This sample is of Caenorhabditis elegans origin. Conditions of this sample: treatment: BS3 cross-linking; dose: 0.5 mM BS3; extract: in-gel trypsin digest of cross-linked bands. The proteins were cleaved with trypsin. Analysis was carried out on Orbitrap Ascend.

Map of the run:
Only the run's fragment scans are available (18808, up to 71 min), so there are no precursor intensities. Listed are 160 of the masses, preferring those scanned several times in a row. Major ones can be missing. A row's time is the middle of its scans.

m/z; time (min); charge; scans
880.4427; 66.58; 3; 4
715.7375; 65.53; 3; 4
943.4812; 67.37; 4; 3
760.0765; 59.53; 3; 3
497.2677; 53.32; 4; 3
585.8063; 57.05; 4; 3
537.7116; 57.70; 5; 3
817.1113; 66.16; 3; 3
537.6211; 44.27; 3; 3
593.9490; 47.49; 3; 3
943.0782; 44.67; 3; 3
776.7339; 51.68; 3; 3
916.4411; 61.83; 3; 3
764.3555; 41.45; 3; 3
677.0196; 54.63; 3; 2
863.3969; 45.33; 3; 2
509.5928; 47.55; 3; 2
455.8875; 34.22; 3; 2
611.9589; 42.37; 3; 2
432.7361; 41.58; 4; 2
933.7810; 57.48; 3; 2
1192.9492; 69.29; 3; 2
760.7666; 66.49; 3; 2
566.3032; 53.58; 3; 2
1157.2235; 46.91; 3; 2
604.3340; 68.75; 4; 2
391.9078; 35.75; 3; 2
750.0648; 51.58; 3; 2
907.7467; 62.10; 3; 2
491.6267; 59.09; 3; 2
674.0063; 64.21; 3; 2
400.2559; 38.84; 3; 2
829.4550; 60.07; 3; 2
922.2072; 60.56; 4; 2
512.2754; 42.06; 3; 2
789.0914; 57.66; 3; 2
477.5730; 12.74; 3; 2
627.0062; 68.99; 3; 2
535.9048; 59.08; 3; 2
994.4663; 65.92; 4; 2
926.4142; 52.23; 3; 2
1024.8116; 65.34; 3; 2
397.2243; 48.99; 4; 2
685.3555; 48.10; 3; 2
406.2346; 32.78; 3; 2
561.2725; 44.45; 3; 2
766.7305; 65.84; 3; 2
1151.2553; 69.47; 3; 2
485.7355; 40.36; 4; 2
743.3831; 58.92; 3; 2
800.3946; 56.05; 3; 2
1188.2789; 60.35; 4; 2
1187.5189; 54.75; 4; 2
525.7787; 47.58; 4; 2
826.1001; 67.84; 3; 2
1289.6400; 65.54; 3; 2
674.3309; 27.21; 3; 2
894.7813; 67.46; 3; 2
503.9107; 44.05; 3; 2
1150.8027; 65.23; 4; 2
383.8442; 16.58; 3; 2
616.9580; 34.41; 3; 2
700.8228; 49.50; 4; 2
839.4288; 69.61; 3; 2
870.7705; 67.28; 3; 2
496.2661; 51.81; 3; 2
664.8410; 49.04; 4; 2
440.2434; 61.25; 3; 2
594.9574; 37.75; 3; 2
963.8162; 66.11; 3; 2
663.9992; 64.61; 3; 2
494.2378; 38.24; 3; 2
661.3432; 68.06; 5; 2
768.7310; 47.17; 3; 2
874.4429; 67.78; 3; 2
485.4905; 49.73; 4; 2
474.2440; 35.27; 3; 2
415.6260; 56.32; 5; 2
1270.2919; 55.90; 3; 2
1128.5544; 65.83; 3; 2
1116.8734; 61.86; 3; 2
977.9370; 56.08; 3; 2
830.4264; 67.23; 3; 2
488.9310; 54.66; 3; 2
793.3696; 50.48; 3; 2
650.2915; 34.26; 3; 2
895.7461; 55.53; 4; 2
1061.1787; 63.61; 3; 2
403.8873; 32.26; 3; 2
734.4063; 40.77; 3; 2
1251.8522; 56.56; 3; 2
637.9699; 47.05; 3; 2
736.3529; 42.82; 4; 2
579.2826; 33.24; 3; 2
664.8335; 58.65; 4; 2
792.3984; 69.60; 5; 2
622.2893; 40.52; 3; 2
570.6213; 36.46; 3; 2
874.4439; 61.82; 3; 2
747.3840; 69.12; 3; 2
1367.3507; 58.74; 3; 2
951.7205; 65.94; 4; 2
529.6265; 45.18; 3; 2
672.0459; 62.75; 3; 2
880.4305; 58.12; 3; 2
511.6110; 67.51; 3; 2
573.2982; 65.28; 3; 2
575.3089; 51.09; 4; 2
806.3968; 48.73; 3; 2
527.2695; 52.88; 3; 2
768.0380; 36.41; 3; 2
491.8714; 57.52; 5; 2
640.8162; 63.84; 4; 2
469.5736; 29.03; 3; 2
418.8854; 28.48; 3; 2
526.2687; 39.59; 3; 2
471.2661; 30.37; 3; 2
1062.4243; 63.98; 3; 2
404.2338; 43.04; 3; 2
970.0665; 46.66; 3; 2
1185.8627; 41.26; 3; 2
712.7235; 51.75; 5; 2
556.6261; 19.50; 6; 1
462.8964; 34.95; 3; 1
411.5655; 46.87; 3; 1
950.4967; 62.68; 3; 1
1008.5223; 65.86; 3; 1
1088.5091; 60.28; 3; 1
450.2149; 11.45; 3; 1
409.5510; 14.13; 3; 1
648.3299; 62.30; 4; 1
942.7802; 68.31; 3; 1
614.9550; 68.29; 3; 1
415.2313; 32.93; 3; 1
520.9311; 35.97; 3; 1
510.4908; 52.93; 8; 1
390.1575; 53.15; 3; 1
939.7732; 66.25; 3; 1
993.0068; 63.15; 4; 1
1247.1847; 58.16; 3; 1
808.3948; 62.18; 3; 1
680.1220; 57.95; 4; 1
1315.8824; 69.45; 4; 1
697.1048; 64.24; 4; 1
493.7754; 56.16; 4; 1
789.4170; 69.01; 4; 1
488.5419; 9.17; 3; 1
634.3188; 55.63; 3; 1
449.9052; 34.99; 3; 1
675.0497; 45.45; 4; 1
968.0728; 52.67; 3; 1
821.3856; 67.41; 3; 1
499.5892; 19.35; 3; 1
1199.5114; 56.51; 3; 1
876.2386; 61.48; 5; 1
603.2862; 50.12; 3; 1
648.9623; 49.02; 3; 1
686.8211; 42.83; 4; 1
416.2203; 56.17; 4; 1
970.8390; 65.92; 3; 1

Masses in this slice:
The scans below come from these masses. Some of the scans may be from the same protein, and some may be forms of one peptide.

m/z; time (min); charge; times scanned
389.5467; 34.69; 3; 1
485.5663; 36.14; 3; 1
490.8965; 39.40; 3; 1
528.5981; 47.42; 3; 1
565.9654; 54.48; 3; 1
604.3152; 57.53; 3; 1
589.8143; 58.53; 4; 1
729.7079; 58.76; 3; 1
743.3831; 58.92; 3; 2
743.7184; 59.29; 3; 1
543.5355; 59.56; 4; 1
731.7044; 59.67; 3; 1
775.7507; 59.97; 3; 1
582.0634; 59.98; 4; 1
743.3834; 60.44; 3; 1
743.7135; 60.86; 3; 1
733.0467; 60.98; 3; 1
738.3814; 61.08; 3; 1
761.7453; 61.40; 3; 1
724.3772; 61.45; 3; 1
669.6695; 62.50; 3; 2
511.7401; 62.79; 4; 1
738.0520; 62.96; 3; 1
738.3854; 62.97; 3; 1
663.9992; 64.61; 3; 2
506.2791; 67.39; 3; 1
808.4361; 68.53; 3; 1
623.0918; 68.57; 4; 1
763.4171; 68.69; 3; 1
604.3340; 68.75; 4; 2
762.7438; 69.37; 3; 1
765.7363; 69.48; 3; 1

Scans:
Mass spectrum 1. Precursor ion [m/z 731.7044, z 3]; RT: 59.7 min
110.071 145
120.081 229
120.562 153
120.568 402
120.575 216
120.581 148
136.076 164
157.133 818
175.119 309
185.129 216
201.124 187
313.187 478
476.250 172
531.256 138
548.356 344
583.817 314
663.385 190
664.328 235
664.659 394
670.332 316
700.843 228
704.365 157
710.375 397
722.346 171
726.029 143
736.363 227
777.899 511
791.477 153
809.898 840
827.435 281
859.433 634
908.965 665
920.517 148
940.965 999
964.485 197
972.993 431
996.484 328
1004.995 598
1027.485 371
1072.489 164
Leading candidate: AIQYVFAPDVM[Oxidation]EKDFLLR, carrying a sodium ion in place of a proton (+21.982 Da) at an undetermined site
Estimated confidence: fairly confident, 90%
Marked peaks: imm F 120.081, imm Y 136.076, a2 157.133, y1 175.119, b2 185.129, b3 313.187, b4 476.250, y4 548.356, y9^2+ 583.817, y5 663.385, y16^3+ 670.332, y11^2+ 700.843, y12-CH4SO^2+ 704.365, precursor-CH4SO^3+ 710.375, precursor-NH3^3+ 726.029, y12^2+ 736.363, y13-CH4SO^2+ 777.899, y6 791.477, y13^2+ 809.898, y14-CH4SO^2+ 827.435, y14^2+ 859.433, y15-CH4SO^2+ 908.965, y7 920.517, y15^2+ 940.965, y16-CH4SO^2+ 972.993, y16-NH3^2+ 996.484, y16^2+ 1004.995, b9 1027.485

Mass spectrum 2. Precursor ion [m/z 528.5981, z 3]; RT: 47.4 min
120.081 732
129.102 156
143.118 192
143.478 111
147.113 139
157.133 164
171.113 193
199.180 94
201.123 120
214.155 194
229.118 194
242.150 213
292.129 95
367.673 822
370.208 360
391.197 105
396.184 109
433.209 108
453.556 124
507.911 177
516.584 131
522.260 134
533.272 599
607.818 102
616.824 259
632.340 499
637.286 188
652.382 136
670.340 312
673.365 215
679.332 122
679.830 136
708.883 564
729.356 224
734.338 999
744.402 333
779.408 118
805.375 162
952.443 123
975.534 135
Leading candidate: [Carbamidomethyl]-AIQYVFAPDVM[Oxidation]EK
Estimated confidence: leaning, 75%
Runners-up: other (doubtful, 25%)
Marked peaks: imm F 120.081, y1-H2O 129.102, y1 147.113, a2 214.155, b2 242.150, internal-QY 292.129, y6^2+ 367.673, b3 370.208, internal-QYV 391.197, y4 522.260, b4 533.272, b5 632.340, y5 637.286, y6-CH4SO 670.340, y6 734.338, b6 779.408, y7 805.375, y8 952.443

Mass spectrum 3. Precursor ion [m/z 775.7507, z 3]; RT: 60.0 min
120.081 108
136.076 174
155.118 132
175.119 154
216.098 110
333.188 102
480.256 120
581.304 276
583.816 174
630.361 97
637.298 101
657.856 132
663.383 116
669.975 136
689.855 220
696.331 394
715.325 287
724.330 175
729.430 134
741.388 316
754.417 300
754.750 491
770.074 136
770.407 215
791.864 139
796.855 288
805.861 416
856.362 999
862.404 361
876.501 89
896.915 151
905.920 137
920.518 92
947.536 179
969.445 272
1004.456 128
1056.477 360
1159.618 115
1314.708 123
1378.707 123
Against scan 1, the neutral mass is about 132.14 Da heavier. Recurring here: scan 1's y1, y5, y7 and y9^2+. Shifted by that mass: that scan's b9 to 1159.618 (b10 here).
Leading candidate: [Delta:H(2)C(2)]-KAIQYVFAPDVM[Oxidation]EKDFLLR
Estimated confidence: fairly confident, 85%
Runners-up: other (doubtful, 15%)
Marked peaks: imm F 120.081, imm Y 136.076, b1 155.118, y1 175.119, y9^2+ 583.816, b5 630.361, y11-CH4SO^2+ 657.856, y5 663.383, y11^2+ 689.855, b6 729.430, precursor-CH4SO^3+ 754.417, precursor-CH4SO^3+ iso1 754.750, precursor-NH3^3+ 770.074, precursor-NH3^3+ iso1 770.407, b7 876.501, y7 920.518, b8 947.536, b10 1159.618, y11-CH4SO 1314.708, y11 1378.707

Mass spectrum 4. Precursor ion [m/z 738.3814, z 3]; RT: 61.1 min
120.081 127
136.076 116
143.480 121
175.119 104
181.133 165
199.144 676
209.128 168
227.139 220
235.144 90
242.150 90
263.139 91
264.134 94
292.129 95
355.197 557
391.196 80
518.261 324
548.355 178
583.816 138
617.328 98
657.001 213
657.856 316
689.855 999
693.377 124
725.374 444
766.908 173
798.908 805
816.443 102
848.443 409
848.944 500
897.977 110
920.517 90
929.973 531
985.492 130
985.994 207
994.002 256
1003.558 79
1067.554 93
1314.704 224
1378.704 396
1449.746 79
Relative to scan 1, the neutral mass is about 20.03 Da heavier. Recurring here: that scan's y1, y4, y7 and y9^2+.
Leading candidate: [Acetyl]-AIQYVFAPDVM[Oxidation]EKDFLLR
Estimated confidence: leaning, 75%
Runners-up: other (doubtful, 25%)
Marked peaks: imm F 120.081, imm Y 136.076, y1 175.119, a2 199.144, b2-H2O 209.128, b2 227.139, internal-YV-CO 235.144, internal-IQ 242.150, internal-YV 263.139, internal-QY-CO 264.134, internal-QY 292.129, b3 355.197, internal-QYV 391.196, b4 518.261, y4 548.355, y9^2+ 583.816, b5 617.328, y11-CH4SO^2+ 657.856, y11^2+ 689.855, y12-CH4SO^2+ 693.377, y12^2+ 725.374, y13-CH4SO^2+ 766.908, y13^2+ 798.908, y14-CH4SO^2+ 816.443, y14^2+ 848.443, y14^2+ iso1 848.944, y15-CH4SO^2+ 897.977, y7 920.517, y15^2+ 929.973, y16-NH3^2+ 985.492, y16-NH3^2+ iso1 985.994, y16^2+ 994.002, y8-CH4SO 1003.558, y8 1067.554, y11-CH4SO 1314.704, y11 1378.704, y12 1449.746

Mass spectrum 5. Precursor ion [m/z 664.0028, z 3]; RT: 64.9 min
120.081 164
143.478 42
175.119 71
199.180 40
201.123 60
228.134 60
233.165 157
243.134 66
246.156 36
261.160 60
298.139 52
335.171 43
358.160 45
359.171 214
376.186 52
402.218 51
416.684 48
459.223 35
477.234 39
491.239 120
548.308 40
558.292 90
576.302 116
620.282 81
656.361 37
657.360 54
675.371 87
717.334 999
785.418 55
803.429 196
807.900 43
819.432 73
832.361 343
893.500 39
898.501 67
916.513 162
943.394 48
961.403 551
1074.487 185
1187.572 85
Leading candidate: FLDTVVQLLEDPENMAR
Estimated confidence: confident, 99%
Marked peaks: imm F 120.081, y1 175.119, internal-TV 201.123, internal-VQ 228.134, a2 233.165, internal-LE 243.134, y2 246.156, b2 261.160, internal-LED 358.160, y6^2+ 359.171, b3 376.186, y7^2+ 416.684, b4-H2O 459.223, b4 477.234, y4 491.239, a5 548.308, b5-H2O 558.292, b5 576.302, y5 620.282, b6-H2O 657.360, b6 675.371, y6 717.334, b7-H2O 785.418, b7 803.429, y7 832.361, b8-H2O 898.501, b8 916.513, y8-H2O 943.394, y8 961.403, y9 1074.487, y10 1187.572

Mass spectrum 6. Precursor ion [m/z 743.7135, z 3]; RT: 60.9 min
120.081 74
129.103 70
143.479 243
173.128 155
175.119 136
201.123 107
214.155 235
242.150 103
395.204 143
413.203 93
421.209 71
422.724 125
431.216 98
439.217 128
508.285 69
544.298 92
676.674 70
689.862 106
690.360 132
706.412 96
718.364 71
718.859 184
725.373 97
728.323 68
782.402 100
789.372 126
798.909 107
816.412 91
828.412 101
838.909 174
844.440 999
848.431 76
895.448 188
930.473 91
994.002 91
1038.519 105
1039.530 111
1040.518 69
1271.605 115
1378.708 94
Leading candidate: unidentified

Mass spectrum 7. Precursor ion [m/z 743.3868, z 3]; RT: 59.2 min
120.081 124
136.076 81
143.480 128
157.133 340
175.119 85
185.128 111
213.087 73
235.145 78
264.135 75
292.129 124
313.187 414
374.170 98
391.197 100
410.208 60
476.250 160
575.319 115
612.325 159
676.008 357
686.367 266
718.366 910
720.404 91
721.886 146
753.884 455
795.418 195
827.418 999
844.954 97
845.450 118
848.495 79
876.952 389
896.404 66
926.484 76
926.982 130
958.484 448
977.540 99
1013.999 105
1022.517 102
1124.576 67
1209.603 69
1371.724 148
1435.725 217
Compared with scan 1, the neutral mass is about 35.05 Da heavier. Shared peaks include that scan's b2, b3, b4 and y1. Shifted by that mass, divided by the ion's charge: scan 1's y11^2+ to 718.366, y12^2+ to 753.884, y13^2+ to 827.418, y14^2+ to 876.952, y15^2+ to 958.484.
Leading candidate: AIQYVFAPDVM[Oxidation]EKD[Carbamidomethyl]FLLR
Estimated confidence: leaning, 65%
Runners-up: AIQYVFAPDVM[Oxidation]EK[Carbamidomethyl]DFLLR (doubtful, 5%); other (doubtful, 30%)
Marked peaks for the leading candidate: imm F 120.081, imm Y 136.076, a2 157.133, y1 175.119, b2 185.128, internal-PD 213.087, internal-QY-CO 264.135, internal-QY 292.129, b3 313.187, internal-QYV 391.197, internal-YVF 410.208, b4 476.250, b5 575.319, y9^2+ 612.325, y11-CH4SO^2+ 686.367, y11^2+ 718.366, y5 720.404, y12-CH4SO^2+ 721.886, y12^2+ 753.884, y13-CH4SO^2+ 795.418, y13^2+ 827.418, y14-CH4SO^2+ 844.954, y14-CH4SO^2+ iso1 845.450, y6 848.495, y14^2+ 876.952, y15-CH4SO^2+ 926.484, y15-CH4SO^2+ iso1 926.982, y15^2+ 958.484, y7 977.540, y16-NH3^2+ 1013.999, y16^2+ 1022.517, y8 1124.576, y11-CH4SO 1371.724, y11 1435.725

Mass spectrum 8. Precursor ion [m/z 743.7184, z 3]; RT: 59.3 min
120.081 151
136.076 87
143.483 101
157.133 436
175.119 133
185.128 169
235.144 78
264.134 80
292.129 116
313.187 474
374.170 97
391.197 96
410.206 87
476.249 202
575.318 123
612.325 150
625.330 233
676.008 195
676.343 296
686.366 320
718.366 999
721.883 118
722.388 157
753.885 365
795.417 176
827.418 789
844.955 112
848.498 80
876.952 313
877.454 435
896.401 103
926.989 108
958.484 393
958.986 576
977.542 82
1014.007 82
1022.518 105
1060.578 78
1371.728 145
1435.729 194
Leading candidate: AIQYVFAPDVM[Oxidation]EK[Carboxymethyl]DFLLR
Estimated confidence: doubtful, 35%
Runners-up: other (leaning, 65%)
Marked peaks: imm F 120.081, imm Y 136.076, a2 157.133, y1 175.119, b2 185.128, b3 313.187, internal-QYV 391.197, internal-YVF 410.206, b4 476.249, b5 575.318, b6 722.388, y16-H2O^2+ 1014.007

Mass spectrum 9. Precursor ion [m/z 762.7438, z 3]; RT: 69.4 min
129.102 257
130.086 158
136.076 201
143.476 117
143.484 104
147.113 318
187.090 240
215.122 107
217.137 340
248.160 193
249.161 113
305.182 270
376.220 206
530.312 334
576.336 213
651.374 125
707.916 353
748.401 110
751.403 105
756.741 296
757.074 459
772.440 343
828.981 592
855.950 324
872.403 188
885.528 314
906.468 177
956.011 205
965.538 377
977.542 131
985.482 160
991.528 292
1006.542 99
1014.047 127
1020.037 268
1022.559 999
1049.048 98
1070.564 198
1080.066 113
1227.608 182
Leading candidate: none found

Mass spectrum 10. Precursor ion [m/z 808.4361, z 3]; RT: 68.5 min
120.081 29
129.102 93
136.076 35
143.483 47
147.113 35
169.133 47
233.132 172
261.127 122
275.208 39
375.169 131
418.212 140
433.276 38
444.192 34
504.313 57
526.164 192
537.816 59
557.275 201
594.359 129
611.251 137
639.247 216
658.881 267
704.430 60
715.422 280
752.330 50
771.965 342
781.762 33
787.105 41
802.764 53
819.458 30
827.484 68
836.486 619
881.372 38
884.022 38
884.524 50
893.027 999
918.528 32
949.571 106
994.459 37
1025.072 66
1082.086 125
Leading candidate: M[Oxidation]INC[Trioxidation]LLELLELRVDTVAGTKK
Estimated confidence: fairly confident, 90%
Marked peaks: y1-H2O 129.102, y1 147.113, a2 233.132, b2 261.127, y2 275.208, b3 375.169, y4 433.276, y5 504.313, b4 526.164, y10^2+ 537.816, y11^2+ 594.359, a5 611.251, b5 639.247, y12^2+ 658.881, y7 704.430, y13^2+ 715.422, b6 752.330, y14^2+ 771.965, precursor-CH4SO^3+ 787.105, precursor-NH3^3+ 802.764, y8 819.458, y15-H2O^2+ 827.484, y15^2+ 836.486, b7 881.372, y16-H2O^2+ 884.022, y16-H2O^2+ iso1 884.524, y16^2+ 893.027, y9 918.528, y17^2+ 949.571, b8 994.459, y18^2+ 1025.072, y19^2+ 1082.086

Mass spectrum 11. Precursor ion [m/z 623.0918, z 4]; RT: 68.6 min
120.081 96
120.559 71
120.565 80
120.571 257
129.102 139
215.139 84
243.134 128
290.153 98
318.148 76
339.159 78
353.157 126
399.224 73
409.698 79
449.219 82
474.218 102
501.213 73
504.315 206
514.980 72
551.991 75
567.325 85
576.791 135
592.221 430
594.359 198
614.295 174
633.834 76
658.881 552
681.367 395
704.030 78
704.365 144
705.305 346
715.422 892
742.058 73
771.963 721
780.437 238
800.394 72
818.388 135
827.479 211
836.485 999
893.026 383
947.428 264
Leading candidate: [Carbamidomethyl]-M[Oxidation]INC[Carbamidomethyl]LLELLELRVDTVAGTKK
Estimated confidence: doubtful, 25%
Runners-up: other (leaning, 75%)
Marked peaks: y1-H2O 129.102, internal-LE-CO 215.139, internal-LE 243.134, a2 290.153, b2 318.148, y5 504.315, y14^3+ 514.980, b4 592.221, y11^2+ 594.359, y12^2+ 658.881, b5 705.305, y13^2+ 715.422, y14^2+ 771.963, b6 818.388, y15-H2O^2+ 827.479, y15^2+ 836.485, y16^2+ 893.026, b7 947.428

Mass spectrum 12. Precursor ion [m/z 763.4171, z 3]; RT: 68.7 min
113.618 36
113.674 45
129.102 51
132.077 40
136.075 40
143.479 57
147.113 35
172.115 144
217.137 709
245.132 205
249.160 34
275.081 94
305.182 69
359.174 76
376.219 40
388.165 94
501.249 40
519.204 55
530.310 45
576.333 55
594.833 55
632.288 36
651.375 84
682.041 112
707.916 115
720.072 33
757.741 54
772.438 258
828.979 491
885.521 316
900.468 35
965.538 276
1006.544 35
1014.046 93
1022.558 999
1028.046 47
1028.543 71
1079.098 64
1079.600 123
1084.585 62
Leading candidate: MINC[Carbamidomethyl]LLELLELRVDTVAGTK
Estimated confidence: confident, 99%
Marked peaks: y1-H2O 129.102, y1 147.113, a2 217.137, b2 245.132, internal-NC[Carbamidomethyl] 275.081, y3 305.182, b3 359.174, y4 376.219, internal-INC[Carbamidomethyl] 388.165, internal-INC[Carbamidomethyl]L 501.249, b4 519.204, y10^2+ 530.310, y6 576.333, y11^2+ 594.833, b5 632.288, y12^2+ 651.375, y18^3+ 682.041, y13^2+ 707.916, precursor-NH3^3+ 757.741, y14^2+ 772.438, y15^2+ 828.979, y16^2+ 885.521, y17^2+ 965.538, y18-NH3^2+ 1014.046, y18^2+ 1022.558, y19^2+ 1079.098, y19^2+ iso1 1079.600

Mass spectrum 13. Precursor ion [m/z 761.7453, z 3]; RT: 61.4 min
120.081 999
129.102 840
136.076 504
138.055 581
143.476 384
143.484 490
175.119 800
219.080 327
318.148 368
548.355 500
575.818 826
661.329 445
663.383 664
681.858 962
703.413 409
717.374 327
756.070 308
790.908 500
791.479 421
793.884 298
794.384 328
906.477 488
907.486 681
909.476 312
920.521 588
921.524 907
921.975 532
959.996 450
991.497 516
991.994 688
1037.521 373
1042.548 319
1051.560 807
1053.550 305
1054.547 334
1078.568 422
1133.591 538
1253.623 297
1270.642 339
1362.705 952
Relative to scan 3, this peptide measures about 42.02 Da lighter. The peaks in common include scan 3's y1, y5 and y7.
Leading candidate: KAIQYVFAPDVMEKDFLLR
Estimated confidence: confident, 99%
Marked peaks: imm F 120.081, imm Y 136.076, y1 175.119, y4 548.355, y9^2+ 575.818, y5 663.383, y11^2+ 681.858, b6 703.413, y12^2+ 717.374, precursor-NH3^3+ 756.070, y13^2+ 790.908, y6 791.479, y7 920.521, b8 921.524, y15^2+ 921.975, y17^2+ 1042.548, y8 1051.560, b10 1133.591, y11 1362.705

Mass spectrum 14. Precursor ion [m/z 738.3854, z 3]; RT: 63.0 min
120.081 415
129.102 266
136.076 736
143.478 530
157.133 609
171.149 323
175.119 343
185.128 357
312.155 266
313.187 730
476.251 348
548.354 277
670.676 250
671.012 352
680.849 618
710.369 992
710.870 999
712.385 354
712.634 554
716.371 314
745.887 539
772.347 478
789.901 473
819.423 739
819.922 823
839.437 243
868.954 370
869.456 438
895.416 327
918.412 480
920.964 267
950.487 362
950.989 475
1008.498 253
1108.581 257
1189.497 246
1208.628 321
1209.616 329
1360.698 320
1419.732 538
Leading candidate: AIQYVFAPDVMEK[Carboxymethyl]DFLLR
Estimated confidence: doubtful, 35%
Runners-up: other (leaning, 65%)
Marked peaks: imm F 120.081, imm Y 136.076, a2 157.133, y1 175.119, b2 185.128, internal-PDV 312.155, b3 313.187, b4 476.251, y4 548.354, y11^2+ 710.870, y13^2+ 819.922, y14^2+ 869.456, y15^2+ 950.989, y9 1208.628

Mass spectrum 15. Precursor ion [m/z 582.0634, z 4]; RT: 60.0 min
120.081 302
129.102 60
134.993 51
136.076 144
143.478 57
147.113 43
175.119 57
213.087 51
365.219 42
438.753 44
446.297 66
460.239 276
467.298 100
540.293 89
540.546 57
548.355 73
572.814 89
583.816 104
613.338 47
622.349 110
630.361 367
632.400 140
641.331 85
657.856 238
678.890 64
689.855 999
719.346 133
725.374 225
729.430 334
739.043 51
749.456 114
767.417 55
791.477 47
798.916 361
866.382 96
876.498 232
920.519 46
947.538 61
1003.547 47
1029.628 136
Same neutral mass and time as scan 3, whose b5, b6, b7, b8, y7, y9^2+ and y11^2+ recur. So this is probably the same peptide, although on its own this scan gives no match.
Leading candidate: not identified

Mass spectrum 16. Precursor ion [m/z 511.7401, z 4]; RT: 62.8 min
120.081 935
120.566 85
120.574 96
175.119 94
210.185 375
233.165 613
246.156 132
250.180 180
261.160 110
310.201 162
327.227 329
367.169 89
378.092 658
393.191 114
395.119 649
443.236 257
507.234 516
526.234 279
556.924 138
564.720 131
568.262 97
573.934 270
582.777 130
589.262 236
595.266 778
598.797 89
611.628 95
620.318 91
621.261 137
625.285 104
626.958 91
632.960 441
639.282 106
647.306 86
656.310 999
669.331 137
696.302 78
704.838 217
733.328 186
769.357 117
Compared with scan 5, this peptide measures about 53.94 Da heavier. Recurring here: that scan's b2, y1 and y2.
Leading candidate: FLDTVVQLLEDPENM[Oxidation]AR with a calcium ion in place of two protons (+37.947 Da) (unlocalised)
Estimated confidence: fairly confident, 90%
Marked peaks: imm F 120.081, y1 175.119, a2 233.165, y2 246.156, b2 261.160, y6^2+ 367.169, y3 393.191, y4-CH4SO 443.236, y4 507.234, y9^2+ 564.720, y10-CH4SO^2+ 589.262, y10^2+ 621.261, y6-CH4SO 669.331, y6 733.328

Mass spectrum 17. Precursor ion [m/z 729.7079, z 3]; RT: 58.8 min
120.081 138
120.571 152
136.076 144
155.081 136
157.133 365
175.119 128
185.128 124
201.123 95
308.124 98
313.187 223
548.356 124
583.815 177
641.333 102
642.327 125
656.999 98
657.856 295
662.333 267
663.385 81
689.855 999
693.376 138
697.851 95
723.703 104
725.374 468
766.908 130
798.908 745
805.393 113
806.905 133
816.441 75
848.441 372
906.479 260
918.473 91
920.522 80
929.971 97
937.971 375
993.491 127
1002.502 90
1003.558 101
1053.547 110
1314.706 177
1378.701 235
Leading candidate: none found

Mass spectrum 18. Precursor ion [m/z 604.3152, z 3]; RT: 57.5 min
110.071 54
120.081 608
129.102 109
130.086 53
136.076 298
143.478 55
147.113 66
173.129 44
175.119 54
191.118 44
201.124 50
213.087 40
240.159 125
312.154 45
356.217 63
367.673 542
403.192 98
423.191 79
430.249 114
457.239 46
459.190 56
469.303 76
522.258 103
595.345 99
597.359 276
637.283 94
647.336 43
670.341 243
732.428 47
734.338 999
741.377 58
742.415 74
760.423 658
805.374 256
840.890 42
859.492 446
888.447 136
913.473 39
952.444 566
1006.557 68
Leading candidate: unassigned

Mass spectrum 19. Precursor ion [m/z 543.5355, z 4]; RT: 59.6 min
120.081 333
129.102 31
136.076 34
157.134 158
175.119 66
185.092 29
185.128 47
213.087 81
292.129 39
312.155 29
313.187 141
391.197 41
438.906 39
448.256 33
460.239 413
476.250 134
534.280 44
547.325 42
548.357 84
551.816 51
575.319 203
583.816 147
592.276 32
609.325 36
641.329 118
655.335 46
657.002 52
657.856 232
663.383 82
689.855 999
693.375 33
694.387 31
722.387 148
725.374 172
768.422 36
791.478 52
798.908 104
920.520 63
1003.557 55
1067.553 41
Compared with scan 1, this peptide measures about 21.98 Da lighter. Recurring here: scan 1's b3, b4, y1, y4, y5, y6, y7 and y9^2+. Shifted by that mass, divided by the ion's charge: that scan's y11^2+ to 689.855, y12^2+ to 725.374, y13^2+ to 798.908.
Leading candidate: AIQYVFAPDVM[Oxidation]EKDFLLR
Estimated confidence: confident, 99%
Marked peaks: imm F 120.081, imm Y 136.076, a2 157.134, y1 175.119, internal-PD-CO 185.092, b2 185.128, internal-PD 213.087, internal-QY 292.129, internal-PDV 312.155, b3 313.187, internal-QYV 391.197, a4 448.256, y11^3+ 460.239, b4 476.250, y8^2+ 534.280, a5 547.325, y4 548.357, y9-CH4SO^2+ 551.816, b5 575.319, y9^2+ 583.816, y10^2+ 641.329, y11-CH4SO^2+ 657.856, y5 663.383, y11^2+ 689.855, y12-CH4SO^2+ 693.375, b6 722.387, y12^2+ 725.374, y6 791.478, y13^2+ 798.908, y7 920.520, y8-CH4SO 1003.557, y8 1067.553

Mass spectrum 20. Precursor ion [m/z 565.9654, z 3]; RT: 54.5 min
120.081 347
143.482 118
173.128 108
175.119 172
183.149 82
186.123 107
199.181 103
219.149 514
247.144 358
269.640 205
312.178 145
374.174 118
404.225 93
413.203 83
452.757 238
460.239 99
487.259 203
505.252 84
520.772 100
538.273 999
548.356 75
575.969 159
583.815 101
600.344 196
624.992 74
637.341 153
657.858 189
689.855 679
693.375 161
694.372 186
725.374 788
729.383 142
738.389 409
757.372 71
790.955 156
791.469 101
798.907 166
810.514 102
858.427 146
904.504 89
Against scan 19, this peptide measures about 475.24 Da lighter. The peaks in common include that scan's y1, y4, y9^2+, y11^2+, y11^3+, y12^2+ and y13^2+. Moved by the same mass: scan 19's b6 to 247.144 (b2 here).
Leading candidate: VFAPDVM[Oxidation]EKDFLLR
Estimated confidence: confident, 99%
Marked peaks: imm F 120.081, y1 175.119, a2 219.149, b2 247.144, y11^3+ 460.239, y4 548.356, y9^2+ 583.815, y11-CH4SO^2+ 657.858, y11^2+ 689.855, y12-CH4SO^2+ 693.375, y12^2+ 725.374, y13^2+ 798.907

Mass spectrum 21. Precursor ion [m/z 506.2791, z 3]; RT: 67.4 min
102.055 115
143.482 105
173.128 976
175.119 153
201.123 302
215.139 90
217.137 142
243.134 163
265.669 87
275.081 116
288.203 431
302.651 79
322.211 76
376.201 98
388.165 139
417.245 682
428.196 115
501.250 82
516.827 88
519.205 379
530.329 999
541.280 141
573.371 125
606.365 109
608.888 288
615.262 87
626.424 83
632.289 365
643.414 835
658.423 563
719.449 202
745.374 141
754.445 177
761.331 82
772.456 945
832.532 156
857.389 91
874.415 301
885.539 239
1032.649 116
Against scan 12, this peptide measures about 771.41 Da lighter. Shared peaks include that scan's b4 and b5. Shifted by that mass, divided by the ion's charge: that scan's y12^2+ to 265.669 (y4^2+ here), y13^2+ to 322.211 (y5^2+ here).
Leading candidate: MINC[Carbamidomethyl]LLELLELR
Estimated confidence: confident, 99%
Marked peaks: imm E 102.055, y1 175.119, internal-LE-CO 215.139, a2 217.137, internal-LE 243.134, y4^2+ 265.669, internal-NC[Carbamidomethyl] 275.081, y2 288.203, y5^2+ 322.211, internal-INC[Carbamidomethyl] 388.165, y3 417.245, internal-INC[Carbamidomethyl]L 501.250, b4 519.205, y4 530.329, b5-NH3 615.262, b5 632.289, y5 643.414, b6 745.374, y6-H2O 754.445, y6 772.456, b7-NH3 857.389, b7 874.415, y7 885.539

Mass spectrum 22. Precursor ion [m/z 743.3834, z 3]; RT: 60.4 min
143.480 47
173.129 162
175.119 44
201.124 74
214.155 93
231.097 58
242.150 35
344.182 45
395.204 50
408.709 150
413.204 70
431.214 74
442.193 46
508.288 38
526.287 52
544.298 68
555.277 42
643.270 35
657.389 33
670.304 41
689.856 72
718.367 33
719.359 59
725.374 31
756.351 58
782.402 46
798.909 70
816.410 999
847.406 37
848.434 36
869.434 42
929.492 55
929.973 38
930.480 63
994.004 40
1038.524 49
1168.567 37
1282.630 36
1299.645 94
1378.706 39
Leading candidate: [Carbamidomethyl]-AIQYVFAPDVM[Oxidation]EKDFLLR
Estimated confidence: doubtful, 35%
Runners-up: other (leaning, 65%)
Marked peaks: y1 175.119, a2 214.155, b2 242.150, y11^2+ 689.856, y12^2+ 725.374, y13^2+ 798.909, b8-H2O 929.492, y15^2+ 929.973, b8-NH3 930.480, y16^2+ 994.004, y11 1378.706

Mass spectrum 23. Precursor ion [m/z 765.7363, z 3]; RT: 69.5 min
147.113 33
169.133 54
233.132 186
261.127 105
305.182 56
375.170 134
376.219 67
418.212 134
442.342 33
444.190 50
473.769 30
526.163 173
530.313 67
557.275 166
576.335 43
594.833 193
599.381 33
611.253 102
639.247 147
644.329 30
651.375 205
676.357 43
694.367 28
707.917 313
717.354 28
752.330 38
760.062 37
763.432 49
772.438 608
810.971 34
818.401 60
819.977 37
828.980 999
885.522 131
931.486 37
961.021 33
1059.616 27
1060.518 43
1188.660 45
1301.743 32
Compared with scan 10, this peptide measures about 128.10 Da lighter. Recurring here: that scan's b2, b3, b4, b5, b6 and y1. Shifted by that mass, divided by the ion's charge: that scan's y4 to 305.182 (y3 here), y5 to 376.219 (y4 here), y7 to 576.335 (y6 here), y10^2+ to 473.769 (y9^2+ here), y11^2+ to 530.313 (y10^2+ here).
Leading candidate: M[Oxidation]INC[Trioxidation]LLELLELRVDTVAGTK
Estimated confidence: fairly confident, 90%
Marked peaks: y1 147.113, a2 233.132, b2 261.127, y3 305.182, b3 375.170, y4 376.219, y9^2+ 473.769, b4 526.163, y10^2+ 530.313, y6 576.335, y11^2+ 594.833, a5 611.253, b5 639.247, y12^2+ 651.375, y13^2+ 707.917, b6 752.330, precursor-NH3^3+ 760.062, y14-H2O^2+ 763.432, y14^2+ 772.438, y15-H2O^2+ 819.977, y15^2+ 828.980, y16^2+ 885.522, y17^2+ 961.021, y10 1059.616, y11 1188.660, y12 1301.743

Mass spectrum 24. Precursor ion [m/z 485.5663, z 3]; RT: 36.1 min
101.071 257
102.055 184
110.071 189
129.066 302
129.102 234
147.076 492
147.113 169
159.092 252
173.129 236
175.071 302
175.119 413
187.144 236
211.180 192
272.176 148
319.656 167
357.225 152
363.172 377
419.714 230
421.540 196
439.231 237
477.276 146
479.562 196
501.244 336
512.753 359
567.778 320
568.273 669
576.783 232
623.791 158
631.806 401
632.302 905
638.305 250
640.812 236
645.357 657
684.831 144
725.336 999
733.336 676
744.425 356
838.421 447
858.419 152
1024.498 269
Leading candidate: SSQQWISH[Oxidation]YFR
Estimated confidence: doubtful, 35%
Runners-up: other (leaning, 65%)
Marked peaks: imm Q 101.071, imm H 110.071, a2 147.076, imm W 159.092, b2 175.071, y1 175.119, y4^2+ 319.656, y5^2+ 363.172, y6^2+ 419.714, precursor-H2O^3+ 479.562, y7^2+ 512.753, y8-H2O^2+ 567.778, y8-NH3^2+ 568.273, y8^2+ 576.783, y9-H2O^2+ 631.806, y9-NH3^2+ 632.302, y4 638.305, y9^2+ 640.812, y5 725.336, y6 838.421, y7 1024.498

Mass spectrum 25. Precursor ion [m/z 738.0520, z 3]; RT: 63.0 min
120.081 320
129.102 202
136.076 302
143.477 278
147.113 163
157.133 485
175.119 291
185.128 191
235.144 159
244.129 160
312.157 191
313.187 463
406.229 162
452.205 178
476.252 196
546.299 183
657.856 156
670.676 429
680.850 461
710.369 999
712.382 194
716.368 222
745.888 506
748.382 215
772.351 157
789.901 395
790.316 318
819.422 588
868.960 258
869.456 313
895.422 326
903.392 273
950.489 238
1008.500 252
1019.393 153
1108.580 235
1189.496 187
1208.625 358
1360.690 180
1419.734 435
Leading candidate: AIQYVFAPDVMEK[Carbamidomethyl]DFLLR
Estimated confidence: doubtful, 15%
Runners-up: AIQYVFAPDVMEKD[Carbamidomethyl]FLLR (doubtful, 5%); AIQYVFAPDVME[Carbamidomethyl]KDFLLR (doubtful, 5%); AIQYVFAPDVM[Carbamidomethyl]EKDFLLR (doubtful, 5%); other (leaning, 70%)
Marked peaks for the leading candidate: imm F 120.081, imm Y 136.076, a2 157.133, y1 175.119, b2 185.128, internal-PDV 312.157, b3 313.187, b4 476.252, y11^2+ 710.369, y12^2+ 745.888, y13^2+ 819.422, y14^2+ 868.960, y14^2+ iso1 869.456, y15^2+ 950.489, y8 1108.580, y11 1419.734

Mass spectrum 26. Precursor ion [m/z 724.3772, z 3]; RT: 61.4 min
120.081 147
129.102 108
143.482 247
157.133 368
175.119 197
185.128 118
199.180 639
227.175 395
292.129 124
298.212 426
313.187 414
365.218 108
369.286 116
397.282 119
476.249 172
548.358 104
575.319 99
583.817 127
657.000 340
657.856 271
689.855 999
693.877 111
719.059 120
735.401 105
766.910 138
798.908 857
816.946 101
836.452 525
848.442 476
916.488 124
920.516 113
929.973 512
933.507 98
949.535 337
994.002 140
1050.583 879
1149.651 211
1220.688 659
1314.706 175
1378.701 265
The same neutral mass as scan 19, in a different charge state, but 2 min later. Shared peaks include scan 19's b4, b5, y1, y4, y7, y9^2+, y11^2+ and y13^2+.
Leading candidate: AIQYVFAPDVM[Oxidation]EKDFLLR
Estimated confidence: confident, 99%
Marked peaks: imm F 120.081, a2 157.133, y1 175.119, b2 185.128, internal-LL-CO 199.180, internal-LL 227.175, internal-QY 292.129, b3 313.187, b4 476.249, y4 548.358, b5 575.319, y9^2+ 583.817, y11-CH4SO^2+ 657.856, y11^2+ 689.855, y13-CH4SO^2+ 766.910, y13^2+ 798.908, y14^2+ 848.442, y7 920.516, y15^2+ 929.973, y16^2+ 994.002, y11-CH4SO 1314.706, y11 1378.701

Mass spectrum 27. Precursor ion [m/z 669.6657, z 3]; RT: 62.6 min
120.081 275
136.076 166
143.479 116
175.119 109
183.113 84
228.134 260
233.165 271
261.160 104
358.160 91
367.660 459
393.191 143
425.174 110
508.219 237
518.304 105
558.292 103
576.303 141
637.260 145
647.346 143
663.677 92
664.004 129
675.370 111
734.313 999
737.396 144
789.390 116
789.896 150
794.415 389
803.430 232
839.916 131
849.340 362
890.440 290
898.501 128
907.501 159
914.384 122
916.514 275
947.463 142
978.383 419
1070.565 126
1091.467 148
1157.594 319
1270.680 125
Relative to scan 5, this peptide measures about 16.99 Da heavier. Shared peaks include that scan's b2, b5, b6, b7, b8 and y1. Shifted by that mass, divided by the ion's charge: that scan's y4 to 508.219, y5 to 637.260, y6 to 734.313, y6^2+ to 367.660, y7 to 849.340.
Leading candidate: FLDTVVQLLEDPEN[Deamidated]M[Oxidation]AR
Estimated confidence: confident, 99%
Marked peaks: imm F 120.081, y1 175.119, internal-VQ 228.134, a2 233.165, b2 261.160, internal-LED 358.160, y6^2+ 367.660, y3 393.191, y7^2+ 425.174, y4 508.219, b5-H2O 558.292, b5 576.303, y5 637.260, b6 675.370, y6 734.313, b7 803.430, y7 849.340, b8-H2O 898.501, y8-CH4SO 914.384, b8 916.514, y8 978.383, y9 1091.467

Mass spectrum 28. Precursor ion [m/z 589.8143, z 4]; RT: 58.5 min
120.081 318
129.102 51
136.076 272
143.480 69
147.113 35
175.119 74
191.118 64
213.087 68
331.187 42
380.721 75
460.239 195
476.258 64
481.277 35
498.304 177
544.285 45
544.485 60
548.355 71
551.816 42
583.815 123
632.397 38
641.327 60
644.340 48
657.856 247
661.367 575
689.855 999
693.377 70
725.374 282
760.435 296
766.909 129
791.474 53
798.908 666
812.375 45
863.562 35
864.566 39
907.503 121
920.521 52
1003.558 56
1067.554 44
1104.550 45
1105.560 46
Leading candidate: [Carbamidomethyl]-KAIQYVFAPDVM[Oxidation]EKDFLLR
Estimated confidence: doubtful, 30%
Runners-up: K[Carbamidomethyl]AIQYVFAPDVM[Oxidation]EKDFLLR (doubtful, 25%); other (tentative, 45%)
Marked peaks for the leading candidate: b2-H2O^2+ 120.081, imm Y 136.076, y1 175.119, internal-PD 213.087, b5^2+ 331.187, b6^2+ 380.721, y11^3+ 460.239, b4-NH3 481.277, b4 498.304, y4 548.355, y9-CH4SO^2+ 551.816, y9^2+ 583.815, y10^2+ 641.327, b5-NH3 644.340, y11-CH4SO^2+ 657.856, b5 661.367, y11^2+ 689.855, y12-CH4SO^2+ 693.377, y12^2+ 725.374, b6 760.435, y13-CH4SO^2+ 766.909, y6 791.474, y13^2+ 798.908, b7 907.503, y7 920.521, y8-CH4SO 1003.558, y8 1067.554

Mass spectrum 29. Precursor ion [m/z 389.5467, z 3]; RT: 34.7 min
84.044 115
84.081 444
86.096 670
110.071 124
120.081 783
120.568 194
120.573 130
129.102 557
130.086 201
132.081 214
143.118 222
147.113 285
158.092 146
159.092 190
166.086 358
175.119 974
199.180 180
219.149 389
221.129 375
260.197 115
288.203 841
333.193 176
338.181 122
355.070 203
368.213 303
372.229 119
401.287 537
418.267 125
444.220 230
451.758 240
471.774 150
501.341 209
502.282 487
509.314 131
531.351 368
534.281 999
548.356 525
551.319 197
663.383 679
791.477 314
Against scan 20, the neutral mass is about 529.26 Da lighter. The peaks in common include scan 20's y1 and y4. Shifted by that mass, divided by the ion's charge: scan 20's y13^2+ to 534.281 (y8^2+ here).
Leading candidate: VM[Oxidation]EKDFLLR
Estimated confidence: confident, 99%
Marked peaks: imm E-H2O 84.044, imm K-NH3 84.081, imm L/I 86.096, imm F 120.081, y1-NH3 158.092, y1 175.119, y2 288.203, precursor-CH4SO^3+ 368.213, y3 401.287, y7-H2O^2+ 451.758, y8-CH4SO^2+ 502.282, y8^2+ 534.281, y4 548.356, y5 663.383, y6 791.477

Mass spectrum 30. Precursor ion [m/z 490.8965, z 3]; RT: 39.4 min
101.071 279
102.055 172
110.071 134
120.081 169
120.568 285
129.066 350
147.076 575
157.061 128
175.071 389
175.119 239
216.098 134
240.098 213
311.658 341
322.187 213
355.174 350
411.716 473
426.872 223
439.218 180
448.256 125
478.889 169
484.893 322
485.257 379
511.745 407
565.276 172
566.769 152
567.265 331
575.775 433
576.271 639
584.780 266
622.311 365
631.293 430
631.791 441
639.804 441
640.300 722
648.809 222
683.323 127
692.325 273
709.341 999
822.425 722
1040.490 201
Leading candidate: SSQQW[Dioxidation]ISHYFR
Estimated confidence: fairly confident, 90%
Marked peaks: imm Q 101.071, imm H 110.071, imm F 120.081, a2 147.076, b2-H2O 157.061, b2 175.071, y1 175.119, internal-SQ 216.098, y4^2+ 311.658, y2 322.187, y5^2+ 355.174, y6^2+ 411.716, precursor-H2O^3+ 484.893, y7-H2O^2+ 511.745, y8-H2O^2+ 575.775, y8-NH3^2+ 576.271, y8^2+ 584.780, y4 622.311, y9-H2O^2+ 639.804, y9-NH3^2+ 640.300, y9^2+ 648.809, y10-H2O^2+ 683.323, y10^2+ 692.325, y5 709.341, y6 822.425, y7 1040.490

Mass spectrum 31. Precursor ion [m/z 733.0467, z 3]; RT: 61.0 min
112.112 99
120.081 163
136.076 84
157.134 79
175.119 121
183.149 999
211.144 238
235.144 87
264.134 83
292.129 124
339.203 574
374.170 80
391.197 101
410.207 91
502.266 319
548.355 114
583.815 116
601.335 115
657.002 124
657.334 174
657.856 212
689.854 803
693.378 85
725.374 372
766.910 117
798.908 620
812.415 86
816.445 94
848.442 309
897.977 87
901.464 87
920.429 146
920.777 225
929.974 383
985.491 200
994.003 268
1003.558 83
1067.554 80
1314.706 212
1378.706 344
Compared with scan 19, this peptide measures about 26.01 Da heavier. Recurring here: scan 19's y1, y4, y8, y9^2+, y11^2+, y12^2+ and y13^2+. Shifted by that mass: scan 19's b4 to 502.266, b5 to 601.335.
Leading candidate: [Delta:H(2)C(2)]-AIQYVFAPDVM[Oxidation]EKDFLLR
Estimated confidence: leaning, 80%
Runners-up: other (doubtful, 20%)
Marked peaks: imm F 120.081, imm Y 136.076, y1 175.119, a2 183.149, b2 211.144, internal-QY-CO 264.134, internal-QY 292.129, b3 339.203, internal-QYV 391.197, internal-YVF 410.207, b4 502.266, y4 548.355, y9^2+ 583.815, b5 601.335, y11-CH4SO^2+ 657.856, y11^2+ 689.854, y12-CH4SO^2+ 693.378, y12^2+ 725.374, y13-CH4SO^2+ 766.910, y13^2+ 798.908, y14-CH4SO^2+ 816.445, y14^2+ 848.442, y15-CH4SO^2+ 897.977, y15^2+ 929.974, y16-NH3^2+ 985.491, y16^2+ 994.003, y8-CH4SO 1003.558, y8 1067.554, y11-CH4SO 1314.706, y11 1378.706

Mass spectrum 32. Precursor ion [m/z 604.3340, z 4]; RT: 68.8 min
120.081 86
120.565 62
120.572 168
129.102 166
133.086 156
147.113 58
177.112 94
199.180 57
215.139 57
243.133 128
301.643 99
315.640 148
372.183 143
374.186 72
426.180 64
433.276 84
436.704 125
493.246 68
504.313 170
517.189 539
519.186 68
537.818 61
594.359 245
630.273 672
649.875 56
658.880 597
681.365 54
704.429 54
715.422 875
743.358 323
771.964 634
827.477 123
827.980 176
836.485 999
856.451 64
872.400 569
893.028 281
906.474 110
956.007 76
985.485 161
Leading candidate: no confident match

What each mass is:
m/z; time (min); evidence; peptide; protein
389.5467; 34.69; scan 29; VM[Oxidation]EKDFLLR; dpy-28
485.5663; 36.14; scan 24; SSQQWISH[Oxidation]YFR (only a guess); dpy-28, if the peptide is right
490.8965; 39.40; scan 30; SSQQW[Dioxidation]ISHYFR; dpy-28
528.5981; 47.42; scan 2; [Carbamidomethyl]-AIQYVFAPDVM[Oxidation]EK (uncertain); dpy-28, if the peptide is right
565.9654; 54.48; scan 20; VFAPDVM[Oxidation]EKDFLLR; dpy-28
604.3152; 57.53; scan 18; not assigned; -
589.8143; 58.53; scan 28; [Carbamidomethyl]-KAIQYVFAPDVM[Oxidation]EKDFLLR (only a guess); dpy-28, if the peptide is right
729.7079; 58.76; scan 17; not assigned; -
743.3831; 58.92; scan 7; AIQYVFAPDVM[Oxidation]EKD[Carbamidomethyl]FLLR (uncertain); dpy-28, if the peptide is right
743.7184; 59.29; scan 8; AIQYVFAPDVM[Oxidation]EK[Carboxymethyl]DFLLR (only a guess); dpy-28, if the peptide is right
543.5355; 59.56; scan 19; AIQYVFAPDVM[Oxidation]EKDFLLR; dpy-28
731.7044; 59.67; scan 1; AIQYVFAPDVM[Oxidation]EKDFLLR + a sodium ion in place of a proton (+21.982 Da) (site open); dpy-28
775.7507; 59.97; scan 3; [Delta:H(2)C(2)]-KAIQYVFAPDVM[Oxidation]EKDFLLR; dpy-28
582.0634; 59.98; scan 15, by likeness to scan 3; [Delta:H(2)C(2)]-KAIQYVFAPDVM[Oxidation]EKDFLLR; dpy-28
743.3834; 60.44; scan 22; [Carbamidomethyl]-AIQYVFAPDVM[Oxidation]EKDFLLR (only a guess); dpy-28, if the peptide is right
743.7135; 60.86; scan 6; not assigned; -
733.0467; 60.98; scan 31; [Delta:H(2)C(2)]-AIQYVFAPDVM[Oxidation]EKDFLLR (uncertain); dpy-28, if the peptide is right
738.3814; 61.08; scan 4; [Acetyl]-AIQYVFAPDVM[Oxidation]EKDFLLR (uncertain); dpy-28, if the peptide is right
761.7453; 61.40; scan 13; KAIQYVFAPDVMEKDFLLR; dpy-28
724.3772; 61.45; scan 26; AIQYVFAPDVM[Oxidation]EKDFLLR; dpy-28
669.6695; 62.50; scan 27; FLDTVVQLLEDPEN[Deamidated]M[Oxidation]AR; dpy-28
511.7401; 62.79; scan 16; FLDTVVQLLEDPENM[Oxidation]AR + a calcium ion in place of two protons (+37.947 Da) (site open); dpy-28
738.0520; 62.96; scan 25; AIQYVFAPDVMEK[Carbamidomethyl]DFLLR (only a guess); dpy-28, if the peptide is right
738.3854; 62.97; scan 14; AIQYVFAPDVMEK[Carboxymethyl]DFLLR (only a guess); dpy-28, if the peptide is right
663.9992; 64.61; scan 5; FLDTVVQLLEDPENMAR; dpy-28
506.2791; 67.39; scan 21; MINC[Carbamidomethyl]LLELLELR; dpy-28
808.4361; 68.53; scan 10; M[Oxidation]INC[Trioxidation]LLELLELRVDTVAGTKK; dpy-28
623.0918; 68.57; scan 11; [Carbamidomethyl]-M[Oxidation]INC[Carbamidomethyl]LLELLELRVDTVAGTKK (only a guess); dpy-28, if the peptide is right
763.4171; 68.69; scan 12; MINC[Carbamidomethyl]LLELLELRVDTVAGTK; dpy-28
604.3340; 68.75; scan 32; not assigned; -
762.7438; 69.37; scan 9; not assigned; -
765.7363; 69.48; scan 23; M[Oxidation]INC[Trioxidation]LLELLELRVDTVAGTK; dpy-28

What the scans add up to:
- Scans 1, 3, 5, 10, 12, 13, 16, 19, 20, 21, 23, 26, 27, 29 and 30: 9 peptides of Condensin complex subunit 1 (dpy-28, Q9U2M1). These scans cover residues 208-275 of its 1499 residues. Scans 2, 4, 7, 8, 11, 14, 22, 24, 25, 28 and 31 may belong here too.